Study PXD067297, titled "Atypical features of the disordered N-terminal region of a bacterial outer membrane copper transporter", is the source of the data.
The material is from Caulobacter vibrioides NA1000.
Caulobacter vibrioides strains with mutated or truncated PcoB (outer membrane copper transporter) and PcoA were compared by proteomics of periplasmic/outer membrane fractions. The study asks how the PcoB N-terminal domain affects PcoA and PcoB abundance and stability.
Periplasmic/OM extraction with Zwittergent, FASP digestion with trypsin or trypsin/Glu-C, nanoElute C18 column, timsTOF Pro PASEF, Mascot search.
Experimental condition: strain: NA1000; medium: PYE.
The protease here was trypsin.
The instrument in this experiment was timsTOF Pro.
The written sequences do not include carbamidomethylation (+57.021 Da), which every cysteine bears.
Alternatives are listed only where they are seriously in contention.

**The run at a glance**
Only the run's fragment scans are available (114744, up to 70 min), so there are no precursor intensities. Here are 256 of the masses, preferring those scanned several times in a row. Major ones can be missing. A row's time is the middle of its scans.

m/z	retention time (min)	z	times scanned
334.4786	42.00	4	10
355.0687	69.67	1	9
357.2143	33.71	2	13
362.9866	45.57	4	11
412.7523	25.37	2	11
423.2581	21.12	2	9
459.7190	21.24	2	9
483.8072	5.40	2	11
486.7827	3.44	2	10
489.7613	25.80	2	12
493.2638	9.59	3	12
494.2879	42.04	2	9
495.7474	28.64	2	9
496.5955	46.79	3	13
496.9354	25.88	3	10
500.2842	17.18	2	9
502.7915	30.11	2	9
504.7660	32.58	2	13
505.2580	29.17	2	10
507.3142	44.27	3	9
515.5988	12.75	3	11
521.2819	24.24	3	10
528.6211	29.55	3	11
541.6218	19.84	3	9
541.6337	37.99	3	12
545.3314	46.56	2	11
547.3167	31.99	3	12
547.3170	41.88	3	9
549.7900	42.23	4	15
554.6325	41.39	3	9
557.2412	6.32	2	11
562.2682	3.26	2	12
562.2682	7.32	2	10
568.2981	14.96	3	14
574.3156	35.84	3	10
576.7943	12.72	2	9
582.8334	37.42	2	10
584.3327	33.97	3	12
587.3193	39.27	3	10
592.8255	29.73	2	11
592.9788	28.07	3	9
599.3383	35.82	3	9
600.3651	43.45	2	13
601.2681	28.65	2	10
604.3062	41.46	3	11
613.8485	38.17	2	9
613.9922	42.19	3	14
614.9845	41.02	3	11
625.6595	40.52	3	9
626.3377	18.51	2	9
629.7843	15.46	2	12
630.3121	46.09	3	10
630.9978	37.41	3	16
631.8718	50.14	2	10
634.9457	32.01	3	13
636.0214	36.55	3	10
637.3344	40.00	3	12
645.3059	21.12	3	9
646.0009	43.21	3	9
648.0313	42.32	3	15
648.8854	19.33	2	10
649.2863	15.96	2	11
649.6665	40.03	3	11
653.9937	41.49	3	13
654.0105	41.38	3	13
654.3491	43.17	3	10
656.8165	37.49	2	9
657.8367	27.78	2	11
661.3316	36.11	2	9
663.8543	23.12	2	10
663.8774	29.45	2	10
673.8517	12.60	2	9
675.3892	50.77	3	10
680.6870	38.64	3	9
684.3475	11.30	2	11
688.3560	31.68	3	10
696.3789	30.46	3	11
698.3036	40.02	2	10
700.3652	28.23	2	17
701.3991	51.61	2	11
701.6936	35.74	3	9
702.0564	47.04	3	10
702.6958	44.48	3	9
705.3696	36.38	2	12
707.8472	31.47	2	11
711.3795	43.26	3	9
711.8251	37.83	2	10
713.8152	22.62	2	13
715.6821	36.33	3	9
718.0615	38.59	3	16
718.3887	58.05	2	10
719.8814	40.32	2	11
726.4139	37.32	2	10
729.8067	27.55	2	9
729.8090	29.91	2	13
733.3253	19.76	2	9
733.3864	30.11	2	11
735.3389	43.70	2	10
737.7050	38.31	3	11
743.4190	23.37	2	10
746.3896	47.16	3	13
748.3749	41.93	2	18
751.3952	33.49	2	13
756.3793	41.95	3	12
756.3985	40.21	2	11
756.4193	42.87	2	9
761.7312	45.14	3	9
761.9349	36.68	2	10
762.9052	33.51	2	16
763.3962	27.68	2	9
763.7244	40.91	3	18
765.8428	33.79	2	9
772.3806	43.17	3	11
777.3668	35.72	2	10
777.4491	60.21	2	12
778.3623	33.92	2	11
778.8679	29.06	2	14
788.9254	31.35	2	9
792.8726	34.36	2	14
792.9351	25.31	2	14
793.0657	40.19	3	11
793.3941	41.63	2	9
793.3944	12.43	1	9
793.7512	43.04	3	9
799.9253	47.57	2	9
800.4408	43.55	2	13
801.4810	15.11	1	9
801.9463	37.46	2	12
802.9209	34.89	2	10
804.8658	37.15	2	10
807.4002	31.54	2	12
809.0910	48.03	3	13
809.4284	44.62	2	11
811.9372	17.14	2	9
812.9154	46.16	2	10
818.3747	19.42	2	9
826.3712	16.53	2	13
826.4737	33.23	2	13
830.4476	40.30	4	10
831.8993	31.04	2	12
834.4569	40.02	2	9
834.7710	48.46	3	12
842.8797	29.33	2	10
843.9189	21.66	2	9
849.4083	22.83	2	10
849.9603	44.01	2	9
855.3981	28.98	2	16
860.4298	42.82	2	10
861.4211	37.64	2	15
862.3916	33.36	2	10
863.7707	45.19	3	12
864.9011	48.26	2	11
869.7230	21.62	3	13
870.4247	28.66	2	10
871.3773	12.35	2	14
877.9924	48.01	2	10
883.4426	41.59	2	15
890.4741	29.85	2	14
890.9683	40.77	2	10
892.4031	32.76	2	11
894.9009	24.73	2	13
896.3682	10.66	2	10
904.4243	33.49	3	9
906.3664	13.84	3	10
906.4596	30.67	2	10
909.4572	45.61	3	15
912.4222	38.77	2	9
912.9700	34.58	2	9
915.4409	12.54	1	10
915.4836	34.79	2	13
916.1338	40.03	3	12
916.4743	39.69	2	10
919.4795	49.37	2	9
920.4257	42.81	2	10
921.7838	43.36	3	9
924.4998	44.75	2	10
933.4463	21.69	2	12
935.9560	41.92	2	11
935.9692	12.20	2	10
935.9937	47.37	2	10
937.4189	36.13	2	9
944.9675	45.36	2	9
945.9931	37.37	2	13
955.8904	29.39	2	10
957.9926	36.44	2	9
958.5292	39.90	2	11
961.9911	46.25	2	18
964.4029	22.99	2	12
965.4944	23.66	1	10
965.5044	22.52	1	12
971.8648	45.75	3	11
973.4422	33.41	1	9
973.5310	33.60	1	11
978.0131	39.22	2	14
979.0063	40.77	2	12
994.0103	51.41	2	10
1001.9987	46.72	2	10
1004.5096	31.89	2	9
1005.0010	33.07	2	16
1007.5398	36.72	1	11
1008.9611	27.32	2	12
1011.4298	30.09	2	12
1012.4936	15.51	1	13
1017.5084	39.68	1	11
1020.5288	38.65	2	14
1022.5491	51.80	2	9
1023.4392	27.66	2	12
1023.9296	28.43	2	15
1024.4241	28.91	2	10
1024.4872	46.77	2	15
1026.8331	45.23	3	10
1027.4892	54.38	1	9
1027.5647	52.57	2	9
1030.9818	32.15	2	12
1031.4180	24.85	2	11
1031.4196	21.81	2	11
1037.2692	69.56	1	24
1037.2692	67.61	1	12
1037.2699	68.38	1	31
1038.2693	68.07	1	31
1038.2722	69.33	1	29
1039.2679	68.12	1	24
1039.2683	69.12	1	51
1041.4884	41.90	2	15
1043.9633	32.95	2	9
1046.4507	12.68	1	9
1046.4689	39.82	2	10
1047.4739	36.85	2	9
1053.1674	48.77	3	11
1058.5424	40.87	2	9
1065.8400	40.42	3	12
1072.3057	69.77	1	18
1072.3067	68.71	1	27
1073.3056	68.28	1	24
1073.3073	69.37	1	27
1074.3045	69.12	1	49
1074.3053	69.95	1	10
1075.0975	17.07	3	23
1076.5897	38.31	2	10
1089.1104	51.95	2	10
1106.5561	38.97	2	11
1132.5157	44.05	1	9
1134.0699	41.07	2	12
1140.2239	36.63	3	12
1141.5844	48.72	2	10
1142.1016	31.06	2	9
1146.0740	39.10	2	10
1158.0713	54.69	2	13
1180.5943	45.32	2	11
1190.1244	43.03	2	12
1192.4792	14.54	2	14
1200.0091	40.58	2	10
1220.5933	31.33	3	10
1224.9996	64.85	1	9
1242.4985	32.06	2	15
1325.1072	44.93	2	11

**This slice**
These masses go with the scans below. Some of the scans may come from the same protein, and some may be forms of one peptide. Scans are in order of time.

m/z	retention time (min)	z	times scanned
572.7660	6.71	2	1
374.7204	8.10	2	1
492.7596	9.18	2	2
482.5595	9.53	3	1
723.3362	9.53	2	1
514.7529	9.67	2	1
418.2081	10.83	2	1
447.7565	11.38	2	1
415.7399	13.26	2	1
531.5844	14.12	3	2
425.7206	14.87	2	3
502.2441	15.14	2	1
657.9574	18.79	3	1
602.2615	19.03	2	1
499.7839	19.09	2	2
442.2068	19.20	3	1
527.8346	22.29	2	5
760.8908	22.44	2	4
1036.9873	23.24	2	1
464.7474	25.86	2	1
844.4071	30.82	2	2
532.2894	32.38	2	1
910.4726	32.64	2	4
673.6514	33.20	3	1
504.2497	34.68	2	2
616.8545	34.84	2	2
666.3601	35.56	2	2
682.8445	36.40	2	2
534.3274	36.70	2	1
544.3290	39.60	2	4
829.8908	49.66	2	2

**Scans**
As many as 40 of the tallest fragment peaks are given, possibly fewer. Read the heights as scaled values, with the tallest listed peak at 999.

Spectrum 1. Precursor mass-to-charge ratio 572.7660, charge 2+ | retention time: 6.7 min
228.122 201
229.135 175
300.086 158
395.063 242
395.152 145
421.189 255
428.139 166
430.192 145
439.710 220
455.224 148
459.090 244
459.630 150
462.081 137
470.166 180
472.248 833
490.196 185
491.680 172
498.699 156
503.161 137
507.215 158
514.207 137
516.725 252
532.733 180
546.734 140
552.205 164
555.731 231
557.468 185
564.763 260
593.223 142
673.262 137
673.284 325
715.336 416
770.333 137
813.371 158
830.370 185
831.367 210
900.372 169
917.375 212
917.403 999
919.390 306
Possible peptides:
1. LNSDQDPNNK [99%]
Fragment ions: b4 at 430.19; y4-17 at 455.22; y4 at 472.25; y9-18^2 at 507.22; b6 at 673.28; y6 at 715.34; b7 at 770.33; y7 at 830.37; y8-17 at 900.37; y8 at 917.40

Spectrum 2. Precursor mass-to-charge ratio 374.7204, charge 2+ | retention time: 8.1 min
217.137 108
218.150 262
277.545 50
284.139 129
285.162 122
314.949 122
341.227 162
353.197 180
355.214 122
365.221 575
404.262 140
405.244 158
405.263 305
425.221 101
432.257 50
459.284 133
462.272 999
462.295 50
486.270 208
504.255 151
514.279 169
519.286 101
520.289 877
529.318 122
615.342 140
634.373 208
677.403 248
Possible peptides:
1. ASKPFAK [70%]
Fragment ions: y2 at 218.15; y3 at 365.22; y4 at 462.27; y6 at 677.40

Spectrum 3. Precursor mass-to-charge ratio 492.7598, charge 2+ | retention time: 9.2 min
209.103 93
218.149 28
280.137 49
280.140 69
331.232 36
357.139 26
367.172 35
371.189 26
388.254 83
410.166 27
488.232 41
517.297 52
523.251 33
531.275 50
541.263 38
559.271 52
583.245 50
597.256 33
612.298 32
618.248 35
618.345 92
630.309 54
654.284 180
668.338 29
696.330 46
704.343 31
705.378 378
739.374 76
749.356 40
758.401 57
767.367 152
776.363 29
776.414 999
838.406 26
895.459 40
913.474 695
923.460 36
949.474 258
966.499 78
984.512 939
Possible peptides:
1. AHASTEGLAK [99%]
Fragment ions: b2 at 209.10; y2 at 218.15; b3 at 280.14; y3 at 331.23; b4 at 367.17; y4 at 388.25; y5 at 517.30; b6 at 597.26; y6 at 618.35; b7 at 654.28; y7 at 705.38; a8 at 739.37; b8-18 at 749.36; y8-18 at 758.40; b8 at 767.37; y8 at 776.41; b9 at 838.41; y9-18 at 895.46; y9 at 913.47; precursor at 984.51

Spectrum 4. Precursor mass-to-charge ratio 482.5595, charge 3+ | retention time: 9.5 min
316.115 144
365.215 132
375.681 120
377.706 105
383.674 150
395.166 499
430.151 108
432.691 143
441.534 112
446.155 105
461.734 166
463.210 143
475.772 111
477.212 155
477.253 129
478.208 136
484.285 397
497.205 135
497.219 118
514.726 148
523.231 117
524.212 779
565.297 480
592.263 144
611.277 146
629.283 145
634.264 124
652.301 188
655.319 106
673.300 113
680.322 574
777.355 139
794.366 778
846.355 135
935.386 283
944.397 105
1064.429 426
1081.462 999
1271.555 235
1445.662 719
Possible peptides:
1. HAGEEKNDAEFAK [99%]
Fragment ions: int(GEE) at 316.12; y3 at 365.22; b7^2 at 383.67; b4 at 395.17; y8^2 at 461.73; b5 at 524.21; y5 at 565.30; b6 at 652.30; y6 at 680.32; y7 at 794.37; b9-17 at 935.39; b10-17 at 1064.43; b10 at 1081.46; precursor at 1445.66

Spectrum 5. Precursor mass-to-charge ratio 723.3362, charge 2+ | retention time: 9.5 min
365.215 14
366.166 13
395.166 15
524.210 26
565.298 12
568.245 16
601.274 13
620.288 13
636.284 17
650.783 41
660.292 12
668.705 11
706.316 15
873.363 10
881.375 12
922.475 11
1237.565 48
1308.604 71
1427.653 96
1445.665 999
The same neutral mass as scan 4, in a different charge state and at about the same time. Recurring here: that scan's b4, b5, y3 and y5.
Possible peptides:
1. HAGEEKNDAEFAK [90%]
Fragment ions: y3 at 365.22; b4 at 395.17; b5 at 524.21; y5 at 565.30; b8 at 881.38; y11 at 1237.57; y12 at 1308.60; precursor at 1445.67

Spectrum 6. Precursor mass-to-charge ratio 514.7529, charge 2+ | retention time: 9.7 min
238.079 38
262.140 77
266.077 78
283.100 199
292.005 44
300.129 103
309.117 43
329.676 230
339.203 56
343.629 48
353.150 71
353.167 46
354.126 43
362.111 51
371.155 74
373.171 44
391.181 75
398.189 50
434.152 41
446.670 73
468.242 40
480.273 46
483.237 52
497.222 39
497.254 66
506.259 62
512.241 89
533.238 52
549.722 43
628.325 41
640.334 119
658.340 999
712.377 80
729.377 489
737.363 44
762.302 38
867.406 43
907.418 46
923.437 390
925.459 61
Possible peptides:
1. NGQAPVAEDK [90%]
Fragment ions: y2 at 262.14; b3-17 at 283.10; b3 at 300.13; y6^2 at 329.68; int(APVA) at 339.20; y3-18 at 373.17; y3 at 391.18; y6-18 at 640.33; y6 at 658.34; y7 at 729.38

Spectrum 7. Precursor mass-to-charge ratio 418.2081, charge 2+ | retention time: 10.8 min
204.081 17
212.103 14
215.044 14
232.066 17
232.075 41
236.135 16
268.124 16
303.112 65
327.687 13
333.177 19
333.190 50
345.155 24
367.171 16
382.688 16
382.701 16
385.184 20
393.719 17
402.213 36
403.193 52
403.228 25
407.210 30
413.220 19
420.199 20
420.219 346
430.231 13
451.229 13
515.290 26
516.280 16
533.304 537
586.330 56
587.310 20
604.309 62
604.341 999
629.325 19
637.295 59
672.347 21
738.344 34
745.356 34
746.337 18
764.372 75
Possible peptides:
1. ACALSGTR [99%]
Fragment ions: a2 at 204.08; b2 at 232.08; b3 at 303.11; y3 at 333.19; y7^2 at 382.69; y4-18 at 402.21; y4-17 at 403.19; y4 at 420.22; y5-18 at 515.29; y5-17 at 516.28; y5 at 533.30; y6-18 at 586.33; y6-17 at 587.31; y6 at 604.34; y7 at 764.37

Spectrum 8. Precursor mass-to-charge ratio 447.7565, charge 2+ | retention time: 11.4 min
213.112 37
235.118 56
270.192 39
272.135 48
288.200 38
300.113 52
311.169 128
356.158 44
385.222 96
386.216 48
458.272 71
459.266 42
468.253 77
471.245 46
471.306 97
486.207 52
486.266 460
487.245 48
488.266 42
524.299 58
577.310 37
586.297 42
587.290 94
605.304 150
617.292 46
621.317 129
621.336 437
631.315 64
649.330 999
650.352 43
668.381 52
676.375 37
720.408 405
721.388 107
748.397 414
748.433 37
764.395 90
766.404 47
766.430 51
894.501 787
Possible peptides:
1. IRDTYVK [95%]
Fragment ions: b2 at 270.19; b3 at 385.22; a4 at 458.27; b4-18 at 468.25; b4 at 486.27; a5 at 621.34; b5-18 at 631.32; b5 at 649.33; a6 at 720.41; b6 at 748.40; y6-17 at 764.40; precursor at 894.50

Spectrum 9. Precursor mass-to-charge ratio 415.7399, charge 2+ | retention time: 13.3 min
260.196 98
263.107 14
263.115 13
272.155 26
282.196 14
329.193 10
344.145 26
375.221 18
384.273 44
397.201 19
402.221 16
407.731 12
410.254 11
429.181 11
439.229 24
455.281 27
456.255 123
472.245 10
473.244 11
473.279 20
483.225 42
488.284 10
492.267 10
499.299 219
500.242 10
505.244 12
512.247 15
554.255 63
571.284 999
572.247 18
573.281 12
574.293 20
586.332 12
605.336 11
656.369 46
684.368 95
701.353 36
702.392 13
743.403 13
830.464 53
Possible peptides:
1. ARIDDLK [55%]
2. ARLDDLK [25%]
Fragment ions (first sequence): y2 at 260.20; int(IDD) at 344.15; y3 at 375.22; b4-17 at 439.23; b4 at 456.26; y4-18 at 472.25; int(RIDD) at 500.24; b5-17 at 554.26; b5 at 571.28; a6 at 656.37; b6 at 684.37

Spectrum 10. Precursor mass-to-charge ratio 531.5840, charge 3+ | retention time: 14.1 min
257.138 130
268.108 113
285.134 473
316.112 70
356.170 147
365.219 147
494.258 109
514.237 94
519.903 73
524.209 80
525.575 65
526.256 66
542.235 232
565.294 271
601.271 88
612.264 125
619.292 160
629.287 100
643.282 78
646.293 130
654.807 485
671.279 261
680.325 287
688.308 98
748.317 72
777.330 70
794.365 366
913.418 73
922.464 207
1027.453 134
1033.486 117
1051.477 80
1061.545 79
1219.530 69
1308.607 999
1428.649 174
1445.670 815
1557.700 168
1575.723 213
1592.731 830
Relative to scan 5, this peptide measures about 147.07 Da heavier. The peaks in common include scan 5's y3, y5 and y12. Shifted by that mass: that scan's b4 to 542.24 (b5 here), b5 to 671.28 (b6 here).
Possible peptides:
1. FHAGEEKNDAEFAK [99%]
Fragment ions: a2 at 257.14; b2 at 285.13; int(GEE) at 316.11; b3 at 356.17; y3 at 365.22; y4 at 494.26; a5 at 514.24; precursor-18^3 at 525.58; y9^2 at 526.26; b5 at 542.24; y5 at 565.29; y11^2 at 619.29; a6 at 643.28; y12-17^2 at 646.29; y12^2 at 654.81; b6 at 671.28; y6 at 680.33; b12^2 at 688.31; y7-17 at 777.33; y7 at 794.37; b8 at 913.42; y8 at 922.46; y9-18 at 1033.49; y12 at 1308.61; y13-17 at 1428.65; y13 at 1445.67; precursor at 1592.73

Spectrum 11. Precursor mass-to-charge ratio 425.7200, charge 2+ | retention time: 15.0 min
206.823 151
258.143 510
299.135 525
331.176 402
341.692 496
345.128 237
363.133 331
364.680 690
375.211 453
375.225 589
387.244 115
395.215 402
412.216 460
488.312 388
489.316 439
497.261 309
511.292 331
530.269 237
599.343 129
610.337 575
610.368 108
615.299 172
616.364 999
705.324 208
Possible peptides:
1. SM[Oxidation]QIVEK [98%]
Fragment ions: y2-18 at 258.14; b3-64 at 299.14; b3-18 at 345.13; b3 at 363.13; y3 at 375.23; b4-64 at 412.22; y4 at 488.31; y5-17 at 599.34; y5 at 616.36

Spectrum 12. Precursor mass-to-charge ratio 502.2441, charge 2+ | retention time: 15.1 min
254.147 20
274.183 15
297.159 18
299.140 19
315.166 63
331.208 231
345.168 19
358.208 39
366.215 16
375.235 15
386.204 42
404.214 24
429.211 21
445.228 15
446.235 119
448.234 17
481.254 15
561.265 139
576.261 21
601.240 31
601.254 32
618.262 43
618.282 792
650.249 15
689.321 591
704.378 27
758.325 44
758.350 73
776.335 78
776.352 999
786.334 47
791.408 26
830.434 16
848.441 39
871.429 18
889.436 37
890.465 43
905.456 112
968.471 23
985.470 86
Possible peptides:
1. GGLSAGDDGVR [99%]
Fragment ions: b4-18 at 297.16; b4 at 315.17; y3 at 331.21; y7^2 at 345.17; a5 at 358.21; b5 at 386.20; y4-17 at 429.21; y9^2 at 445.23; y4 at 446.24; y5 at 561.27; y6-17 at 601.25; y6 at 618.28; y7 at 689.32; y8-18 at 758.35; y8 at 776.35; y9-18 at 871.43; y9 at 889.44

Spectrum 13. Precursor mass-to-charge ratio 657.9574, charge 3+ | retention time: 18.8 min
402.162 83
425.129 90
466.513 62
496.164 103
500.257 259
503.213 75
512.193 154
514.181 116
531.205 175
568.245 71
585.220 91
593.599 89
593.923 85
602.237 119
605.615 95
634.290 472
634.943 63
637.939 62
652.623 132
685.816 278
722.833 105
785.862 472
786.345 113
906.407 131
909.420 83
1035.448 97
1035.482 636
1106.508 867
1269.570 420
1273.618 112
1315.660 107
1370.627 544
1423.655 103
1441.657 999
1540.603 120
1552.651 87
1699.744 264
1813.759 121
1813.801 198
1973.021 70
Possible peptides:
1. ASNEEATYAPDWHHSTR [99%]
Fragment ions: b4 at 402.16; y4 at 500.26; a5 at 503.21; b5-17 at 514.18; b5 at 531.21; b6-17 at 585.22; b6 at 602.24; y11^2 at 685.82; y13^2 at 785.86; y8 at 1035.48; y9 at 1106.51; y10 at 1269.57; y11 at 1370.63; y12-18 at 1423.66; y12 at 1441.66; y14 at 1699.74; y15 at 1813.80

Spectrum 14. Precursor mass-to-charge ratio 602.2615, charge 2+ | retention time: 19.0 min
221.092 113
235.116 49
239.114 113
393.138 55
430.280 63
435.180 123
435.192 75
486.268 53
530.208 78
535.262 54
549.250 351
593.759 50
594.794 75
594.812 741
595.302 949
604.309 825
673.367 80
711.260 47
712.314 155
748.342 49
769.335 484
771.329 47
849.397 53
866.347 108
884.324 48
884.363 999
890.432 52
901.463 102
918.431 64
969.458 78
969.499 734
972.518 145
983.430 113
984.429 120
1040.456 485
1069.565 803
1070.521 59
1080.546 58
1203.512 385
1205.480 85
Possible peptides:
1. YGVDGYGEDTK [99%]
Fragment ions: b2 at 221.09; int(DGYG) at 393.14; b4 at 435.19; y5 at 549.25; y6 at 712.31; y7 at 769.34; y8-18 at 866.35; y8 at 884.36; y9 at 983.43; y9 iso1 at 984.43; y10 at 1040.46; precursor at 1203.51

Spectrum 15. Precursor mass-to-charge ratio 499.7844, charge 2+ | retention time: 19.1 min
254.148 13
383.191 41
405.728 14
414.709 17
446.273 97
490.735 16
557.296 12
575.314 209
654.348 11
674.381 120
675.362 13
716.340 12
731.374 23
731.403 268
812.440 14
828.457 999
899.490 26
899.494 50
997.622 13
Possible peptides:
1. VAPGVETAVR [99%]
Fragment ions: int(PGV) at 254.15; int(PGVE) at 383.19; y8-18^2 at 405.73; y4 at 446.27; y5 at 575.31; b7 at 654.35; y6 at 674.38; y7 at 731.40; y8 at 828.46; y9 at 899.49

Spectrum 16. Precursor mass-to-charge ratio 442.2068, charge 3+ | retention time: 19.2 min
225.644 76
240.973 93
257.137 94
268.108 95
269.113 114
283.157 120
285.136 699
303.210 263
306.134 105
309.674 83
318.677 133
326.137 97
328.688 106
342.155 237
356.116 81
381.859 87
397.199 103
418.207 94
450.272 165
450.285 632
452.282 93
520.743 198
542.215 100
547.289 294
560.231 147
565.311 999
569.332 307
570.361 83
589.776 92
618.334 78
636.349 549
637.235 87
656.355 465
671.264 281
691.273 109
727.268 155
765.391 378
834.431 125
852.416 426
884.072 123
Possible peptides:
1. FHGMSEADFKR [99%]
Fragment ions: y3^2 at 225.64; a2 at 257.14; y4^2 at 283.16; b2 at 285.14; y2 at 303.21; y5-18^2 at 309.67; y5^2 at 318.68; b3 at 342.16; y7-17^2 at 418.21; y3 at 450.29; y9^2 at 520.74; b5-18 at 542.22; y4-18 at 547.29; b5 at 560.23; y4 at 565.31; y5-18 at 618.33; y5 at 636.35; b6-18 at 671.26; y6 at 765.39; y7 at 852.42

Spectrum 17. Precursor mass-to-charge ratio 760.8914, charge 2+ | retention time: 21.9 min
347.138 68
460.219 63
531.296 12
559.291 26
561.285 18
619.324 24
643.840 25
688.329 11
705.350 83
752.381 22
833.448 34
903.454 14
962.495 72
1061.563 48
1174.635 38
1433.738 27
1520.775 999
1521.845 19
Possible peptides:
1. SMQIVEKSGEGLSR [99%]
Fragment ions: b3 at 347.14; b4 at 460.22; a5 at 531.30; b5 at 559.29; b6 at 688.33; y7 at 705.35; precursor-17^2 at 752.38; y8 at 833.45; b8 at 903.45; y9 at 962.50; y10 at 1061.56; y11 at 1174.64; y13 at 1433.74; precursor at 1520.78

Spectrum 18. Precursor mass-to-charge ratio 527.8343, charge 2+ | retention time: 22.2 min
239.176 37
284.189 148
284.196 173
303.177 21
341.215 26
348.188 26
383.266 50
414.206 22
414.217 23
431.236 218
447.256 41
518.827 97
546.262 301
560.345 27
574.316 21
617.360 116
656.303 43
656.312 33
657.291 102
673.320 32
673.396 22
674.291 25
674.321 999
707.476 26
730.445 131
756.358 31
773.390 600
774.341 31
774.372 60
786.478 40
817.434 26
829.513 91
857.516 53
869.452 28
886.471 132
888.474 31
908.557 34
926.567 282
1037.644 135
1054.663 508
Possible peptides:
1. KPVIGIVGGSK [99%]
Fragment ions: y4 at 348.19; y5 at 447.26; precursor-18^2 at 518.83; y6 at 560.35; y7 at 617.36; b7 at 707.48; y8 at 730.45; y9 at 829.51; b10 at 908.56; y10 at 926.57; precursor at 1054.66
Another precursor seems to contribute: GLLVQDQGAR, 2+, precursor 528.79. Ions: b3 at 284.20; y3 at 303.18; b4 at 383.27; y4 at 431.24; y5 at 546.26; y6 at 674.32; y7 at 773.39; y8 at 886.47

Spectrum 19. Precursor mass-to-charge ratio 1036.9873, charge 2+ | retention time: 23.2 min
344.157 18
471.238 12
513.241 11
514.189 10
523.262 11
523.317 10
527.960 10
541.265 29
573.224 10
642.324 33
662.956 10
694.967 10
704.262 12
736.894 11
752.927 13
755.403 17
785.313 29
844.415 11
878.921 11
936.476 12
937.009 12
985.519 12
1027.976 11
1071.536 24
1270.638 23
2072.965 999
Possible peptides:
1. MANTGGGDVGAASASALTAHEGK [90%]
Fragment ions: y5-18 at 523.26; y5 at 541.27; y6 at 642.32; b8 at 704.26; y7 at 755.40; b9-18 at 785.31; y20^2 at 878.92; precursor-18^2 at 1027.98; y11 at 1071.54; y14 at 1270.64; precursor at 2072.97

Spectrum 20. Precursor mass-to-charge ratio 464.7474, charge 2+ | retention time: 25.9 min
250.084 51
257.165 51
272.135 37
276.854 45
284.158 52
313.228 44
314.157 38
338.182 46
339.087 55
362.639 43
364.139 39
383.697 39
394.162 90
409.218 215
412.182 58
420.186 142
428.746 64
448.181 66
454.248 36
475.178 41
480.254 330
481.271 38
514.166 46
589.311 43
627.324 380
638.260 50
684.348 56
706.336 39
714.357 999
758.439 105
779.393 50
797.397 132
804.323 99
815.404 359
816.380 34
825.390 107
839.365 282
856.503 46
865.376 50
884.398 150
Possible peptides:
1. LTSFAAYR [99%]
Fragment ions: b3-18 at 284.16; y2 at 338.18; y3 at 409.22; y4 at 480.25; y5 at 627.32; y6 at 714.36; y7-18 at 797.40; y7 at 815.40

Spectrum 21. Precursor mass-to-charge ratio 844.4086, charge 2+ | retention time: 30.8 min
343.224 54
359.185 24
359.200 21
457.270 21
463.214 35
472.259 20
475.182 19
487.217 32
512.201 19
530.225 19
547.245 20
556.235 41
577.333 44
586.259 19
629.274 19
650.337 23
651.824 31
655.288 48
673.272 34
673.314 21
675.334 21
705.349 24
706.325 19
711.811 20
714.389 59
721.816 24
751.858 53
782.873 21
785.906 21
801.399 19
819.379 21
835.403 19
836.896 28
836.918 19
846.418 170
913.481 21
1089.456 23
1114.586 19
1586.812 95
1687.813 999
Possible peptides:
1. SVSDGQVWDHYAPVK [90%]
Fragment ions: b10-18^2 at 547.25; b10^2 at 556.24; y5 at 577.33; b11-17^2 at 629.27; y11^2 at 650.34; b7 at 673.31; y6 at 714.39; b13^2 at 721.82; precursor-18^2 at 835.40; y9 at 1114.59; precursor at 1687.81

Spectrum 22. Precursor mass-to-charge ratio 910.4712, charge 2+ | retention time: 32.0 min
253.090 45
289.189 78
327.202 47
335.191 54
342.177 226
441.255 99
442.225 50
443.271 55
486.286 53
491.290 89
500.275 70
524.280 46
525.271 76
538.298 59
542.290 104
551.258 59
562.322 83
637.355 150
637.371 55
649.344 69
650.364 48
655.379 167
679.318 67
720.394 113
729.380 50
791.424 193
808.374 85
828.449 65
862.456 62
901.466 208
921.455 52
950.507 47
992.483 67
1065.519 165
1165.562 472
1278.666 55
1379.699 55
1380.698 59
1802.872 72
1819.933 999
Possible peptides:
1. VAVETASGLAIEGADTTSK [90%]
Fragment ions: y3 at 335.19; b5 at 500.28; y5 at 551.26; y7 at 679.32; y8 at 808.37; b9 at 828.45; precursor-18^2 at 901.47; y9 at 921.46; y10 at 992.48; precursor at 1819.93

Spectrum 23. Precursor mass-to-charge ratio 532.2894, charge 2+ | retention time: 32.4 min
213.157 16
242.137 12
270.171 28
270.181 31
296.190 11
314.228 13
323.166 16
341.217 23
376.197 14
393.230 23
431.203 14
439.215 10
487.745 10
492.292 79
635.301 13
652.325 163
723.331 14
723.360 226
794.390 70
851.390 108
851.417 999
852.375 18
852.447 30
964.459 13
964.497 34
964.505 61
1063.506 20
Possible peptides:
1. VIGAACVFAR [99%]
Fragment ions: b2 at 213.16; b3 at 270.18; b4 at 341.22; y3-17 at 376.20; y3 at 393.23; y4 at 492.29; y5-17 at 635.30; y5 at 652.33; y6 at 723.36; y7 at 794.39; y8 at 851.42; y9 at 964.51

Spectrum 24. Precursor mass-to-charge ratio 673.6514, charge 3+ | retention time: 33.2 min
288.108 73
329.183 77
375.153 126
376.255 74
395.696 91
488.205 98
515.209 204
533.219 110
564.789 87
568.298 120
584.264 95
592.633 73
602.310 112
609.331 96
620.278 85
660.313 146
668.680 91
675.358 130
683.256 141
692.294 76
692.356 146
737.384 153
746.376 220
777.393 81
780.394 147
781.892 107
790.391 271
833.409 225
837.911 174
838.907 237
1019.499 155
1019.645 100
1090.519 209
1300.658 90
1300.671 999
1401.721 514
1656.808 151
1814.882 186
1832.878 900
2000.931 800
Possible peptides:
1. GEGTDSATPLAWSHAEYVK [99%]
Fragment ions: int(TDSA) at 375.15; y10^2 at 602.31; y5 at 609.33; y12-18^2 at 692.36; y6 at 746.38; y14^2 at 780.39; y7 at 833.41; y15^2 at 837.91; y8 at 1019.50; y9 at 1090.52; y11 at 1300.67; y12 at 1401.72; y15-18 at 1656.81; y17-18 at 1814.88; y17 at 1832.88

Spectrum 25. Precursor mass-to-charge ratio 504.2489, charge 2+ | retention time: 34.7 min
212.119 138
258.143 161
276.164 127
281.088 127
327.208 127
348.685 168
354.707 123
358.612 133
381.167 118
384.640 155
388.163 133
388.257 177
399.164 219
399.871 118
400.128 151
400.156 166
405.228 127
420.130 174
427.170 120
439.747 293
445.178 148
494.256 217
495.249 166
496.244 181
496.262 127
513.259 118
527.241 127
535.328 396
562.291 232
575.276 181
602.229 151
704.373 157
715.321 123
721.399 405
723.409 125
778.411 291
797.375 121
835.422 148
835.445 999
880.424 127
Possible peptides:
1. GDGGWFLQK [99%]
Fragment ions: y2-17 at 258.14; y3 at 388.26; precursor-18^2 at 495.25; y4 at 535.33; b6-18 at 602.23; y5-17 at 704.37; b7-18 at 715.32; y5 at 721.40; y6 at 778.41; y7 at 835.45

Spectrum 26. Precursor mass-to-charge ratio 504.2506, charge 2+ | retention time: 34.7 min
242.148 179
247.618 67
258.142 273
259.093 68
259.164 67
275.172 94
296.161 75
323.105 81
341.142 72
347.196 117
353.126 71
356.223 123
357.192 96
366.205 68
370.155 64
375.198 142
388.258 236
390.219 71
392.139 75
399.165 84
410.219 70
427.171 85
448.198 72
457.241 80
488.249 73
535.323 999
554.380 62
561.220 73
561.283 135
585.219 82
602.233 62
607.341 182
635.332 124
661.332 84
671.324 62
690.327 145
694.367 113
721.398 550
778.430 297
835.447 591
Same precursor as scan 25 and at about the same time. Recurring here: that scan's y3, y4, y5 and y7.
Possible peptides:
1. GDGGWFLQK [99%]
Fragment ions: y2-17 at 258.14; y2 at 275.17; y3 at 388.26; int(GGWF) at 448.20; y4 at 535.32; b6-18 at 602.23; y5 at 721.40; y6 at 778.43; y7 at 835.45

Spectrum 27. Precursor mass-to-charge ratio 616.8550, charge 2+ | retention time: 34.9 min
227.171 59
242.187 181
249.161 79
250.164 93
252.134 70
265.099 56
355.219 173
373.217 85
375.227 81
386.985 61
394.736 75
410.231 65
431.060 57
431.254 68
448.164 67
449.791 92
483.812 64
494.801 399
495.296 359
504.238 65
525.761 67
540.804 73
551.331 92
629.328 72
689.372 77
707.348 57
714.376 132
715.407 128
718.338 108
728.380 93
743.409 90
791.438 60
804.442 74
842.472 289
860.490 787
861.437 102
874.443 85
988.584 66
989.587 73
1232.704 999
Possible peptides:
1. MLKPAADFLVK [90%]
Fragment ions: b3-18 at 355.22; y7-18^2 at 373.22; y9^2 at 494.80; y10^2 at 551.33; y8-18 at 842.47; y8 at 860.49; b8 at 874.44; y9 at 988.58; y9 iso1 at 989.59; precursor at 1232.70

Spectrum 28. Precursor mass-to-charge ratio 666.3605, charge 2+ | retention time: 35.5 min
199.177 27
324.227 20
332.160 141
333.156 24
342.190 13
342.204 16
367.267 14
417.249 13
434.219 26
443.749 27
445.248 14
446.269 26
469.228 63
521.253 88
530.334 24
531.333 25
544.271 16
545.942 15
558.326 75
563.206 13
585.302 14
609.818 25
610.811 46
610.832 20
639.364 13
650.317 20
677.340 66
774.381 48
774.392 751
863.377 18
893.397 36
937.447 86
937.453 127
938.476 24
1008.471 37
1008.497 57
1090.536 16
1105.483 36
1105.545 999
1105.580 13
Possible peptides:
1. LLPAYPGVSMQR [99%]
Fragment ions: a2 at 199.18; b3 at 324.23; int(PAY) at 332.16; y3 at 434.22; y8^2 at 469.23; y4 at 521.25; a5 at 530.33; y10-18^2 at 544.27; b5 at 558.33; int(PAYPGV) at 585.30; y11^2 at 609.82; y6 at 677.34; y7 at 774.39; y8 at 937.45; y9 at 1008.50; y10 at 1105.55

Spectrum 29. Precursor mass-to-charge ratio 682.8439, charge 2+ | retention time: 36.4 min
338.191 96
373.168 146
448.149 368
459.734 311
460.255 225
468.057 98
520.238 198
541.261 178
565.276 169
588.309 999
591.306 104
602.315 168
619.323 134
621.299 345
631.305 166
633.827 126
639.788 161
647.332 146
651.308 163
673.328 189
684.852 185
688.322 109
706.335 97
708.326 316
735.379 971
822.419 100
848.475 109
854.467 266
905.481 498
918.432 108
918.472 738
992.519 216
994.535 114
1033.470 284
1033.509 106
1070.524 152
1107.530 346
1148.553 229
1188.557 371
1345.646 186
Possible peptides:
1. ASVDSGLFGAAVDR [99%]
Fragment ions: b4 at 373.17; y4 at 460.26; y6 at 588.31; y13^2 at 647.33; y7 at 735.38; y8 at 848.48; y9 at 905.48; y10 at 992.52; y11 at 1107.53

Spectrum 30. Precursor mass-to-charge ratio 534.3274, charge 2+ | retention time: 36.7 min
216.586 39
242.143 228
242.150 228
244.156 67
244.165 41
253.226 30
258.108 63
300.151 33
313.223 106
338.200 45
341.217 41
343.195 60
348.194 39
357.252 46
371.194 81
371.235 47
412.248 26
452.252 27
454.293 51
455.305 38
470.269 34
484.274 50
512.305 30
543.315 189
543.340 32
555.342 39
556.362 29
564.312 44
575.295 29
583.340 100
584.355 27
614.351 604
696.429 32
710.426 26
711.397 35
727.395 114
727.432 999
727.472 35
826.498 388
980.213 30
Possible peptides:
1. GAIVLAGELPK [99%]
Fragment ions: b3 at 242.15; y2 at 244.17; int(AGE) at 258.11; a4 at 313.22; b4 at 341.22; y3 at 357.25; int(LAGE) at 371.19; y5 at 543.32; y6 at 614.35; b8 at 711.40; y7 at 727.43; y8 at 826.50

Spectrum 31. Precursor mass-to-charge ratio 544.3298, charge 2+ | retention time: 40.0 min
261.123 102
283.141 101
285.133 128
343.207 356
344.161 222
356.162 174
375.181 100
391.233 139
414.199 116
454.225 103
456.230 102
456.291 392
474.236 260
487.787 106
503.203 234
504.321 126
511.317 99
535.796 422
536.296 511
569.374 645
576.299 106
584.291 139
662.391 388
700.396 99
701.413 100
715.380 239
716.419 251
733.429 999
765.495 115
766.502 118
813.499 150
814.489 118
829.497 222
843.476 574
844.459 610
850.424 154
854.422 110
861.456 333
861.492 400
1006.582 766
Possible peptides:
1. LLQASALMLK [99%]
Fragment ions: y3 at 391.23; y9^2 at 487.79; y4 at 504.32; y6 at 662.39; y7 at 733.43; y8-18 at 843.48; y8-17 at 844.46; y8 at 861.49
Another precursor seems to contribute: QM[Oxidation]IMILAPR, 2+, precursor 544.80. Ions: y3 at 343.21; y4 at 456.29; y5 at 569.37; y7 at 813.50

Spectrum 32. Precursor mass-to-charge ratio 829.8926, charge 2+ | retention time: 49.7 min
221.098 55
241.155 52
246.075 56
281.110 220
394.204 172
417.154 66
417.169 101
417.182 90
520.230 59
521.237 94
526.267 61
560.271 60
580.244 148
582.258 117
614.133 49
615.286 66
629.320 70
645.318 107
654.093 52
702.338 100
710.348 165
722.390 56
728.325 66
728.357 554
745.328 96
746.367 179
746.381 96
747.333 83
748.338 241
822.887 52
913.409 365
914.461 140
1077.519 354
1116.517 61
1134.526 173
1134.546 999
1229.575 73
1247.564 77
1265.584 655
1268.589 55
Possible peptides: unassigned

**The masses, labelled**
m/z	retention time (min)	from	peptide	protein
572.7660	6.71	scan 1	LNSDQDPNNK	Glucoamylase (A0A0H3C8W2)
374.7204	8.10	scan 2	ASKPFAK (uncertain)	Glucoamylase (A0A0H3C8W2), if the peptide is right
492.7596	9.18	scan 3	AHASTEGLAK	pgk
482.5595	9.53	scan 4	HAGEEKNDAEFAK	pgk
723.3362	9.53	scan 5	HAGEEKNDAEFAK	pgk
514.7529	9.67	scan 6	NGQAPVAEDK	Glucoamylase (A0A0H3C8W2)
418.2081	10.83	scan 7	ACALSGTR	Arginine N-succinyltransferase, beta chain (A0A0H3C7E0)
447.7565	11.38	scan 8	IRDTYVK	Glucoamylase (A0A0H3C8W2)
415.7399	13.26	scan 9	ARIDDLK (I or L uncertain)	Arginine N-succinyltransferase, beta chain (A0A0H3C7E0)
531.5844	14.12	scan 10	FHAGEEKNDAEFAK	pgk
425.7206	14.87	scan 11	SM[Oxidation]QIVEK	tig
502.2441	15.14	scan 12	GGLSAGDDGVR	Arginine N-succinyltransferase, beta chain (A0A0H3C7E0)
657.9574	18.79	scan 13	ASNEEATYAPDWHHSTR	qoxA
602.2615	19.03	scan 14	YGVDGYGEDTK	Glucoamylase (A0A0H3C8W2)
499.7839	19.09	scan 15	VAPGVETAVR	pgk
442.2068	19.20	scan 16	FHGMSEADFKR	qoxA
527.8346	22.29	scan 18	KPVIGIVGGSK	pgk
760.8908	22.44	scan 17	SMQIVEKSGEGLSR	tig
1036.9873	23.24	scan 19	MANTGGGDVGAASASALTAHEGK	Glucoamylase (A0A0H3C8W2)
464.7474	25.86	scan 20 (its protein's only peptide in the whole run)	LTSFAAYR	Acyltransferase family protein (A0A0H3CBT7) (rests on one peptide)
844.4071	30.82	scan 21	SVSDGQVWDHYAPVK	Glucoamylase (A0A0H3C8W2)
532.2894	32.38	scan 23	VIGAACVFAR	Arginine N-succinyltransferase, beta chain (A0A0H3C7E0)
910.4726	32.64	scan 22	VAVETASGLAIEGADTTSK	Glucoamylase (A0A0H3C8W2)
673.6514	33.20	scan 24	GEGTDSATPLAWSHAEYVK	Glucoamylase (A0A0H3C8W2)
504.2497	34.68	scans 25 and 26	GDGGWFLQK	Glucoamylase (A0A0H3C8W2)
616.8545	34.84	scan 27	MLKPAADFLVK	Glucoamylase (A0A0H3C8W2)
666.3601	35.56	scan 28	LLPAYPGVSMQR	pgk
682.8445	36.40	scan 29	ASVDSGLFGAAVDR	qoxA
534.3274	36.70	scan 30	GAIVLAGELPK	Glucoamylase (A0A0H3C8W2)
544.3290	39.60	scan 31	LLQASALMLK	Glucoamylase (A0A0H3C8W2)
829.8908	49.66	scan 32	no label	-

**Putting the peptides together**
- Scans 1, 6, 8, 14, 19, 21, 22, 24, 25, 26, 27, 30 and 31: 12 peptides of Glucoamylase (CCNA_02365, A0A0H3C8W2). These scans cover residues 86-104, 170-192, 229-239, 310-319, 396-404, 449-459, 550-559, 566-575, 634-644, 693-699, 730-748 and 752-766 of its 771 residues. Scan 2 may belong here too.
- Scans 3, 4, 5, 10, 15, 18 and 28: 6 peptides of Phosphoglycerate kinase (pgk, B8H4J9). These scans cover residues 119-132, 152-173, 187-197 and 272-281 of its 396 residues.
- Scans 7, 9, 12 and 23: 4 peptides of Arginine N-succinyltransferase, beta chain (CCNA_00617, A0A0H3C7E0). These scans cover residues 82-91, 206-213, 273-279 and 315-325 of its 347 residues.
- Scans 11 and 17: 2 peptides of Trigger factor (tig, A0A290MI45). These scans cover residues 2-15 of its 454 residues.
- Scans 13, 16 and 29: 3 peptides of Ubiquinol oxidase subunit 2 (qoxA, A0A0H3C994). These scans cover residues 75-91, 234-244 and 277-290 of its 353 residues.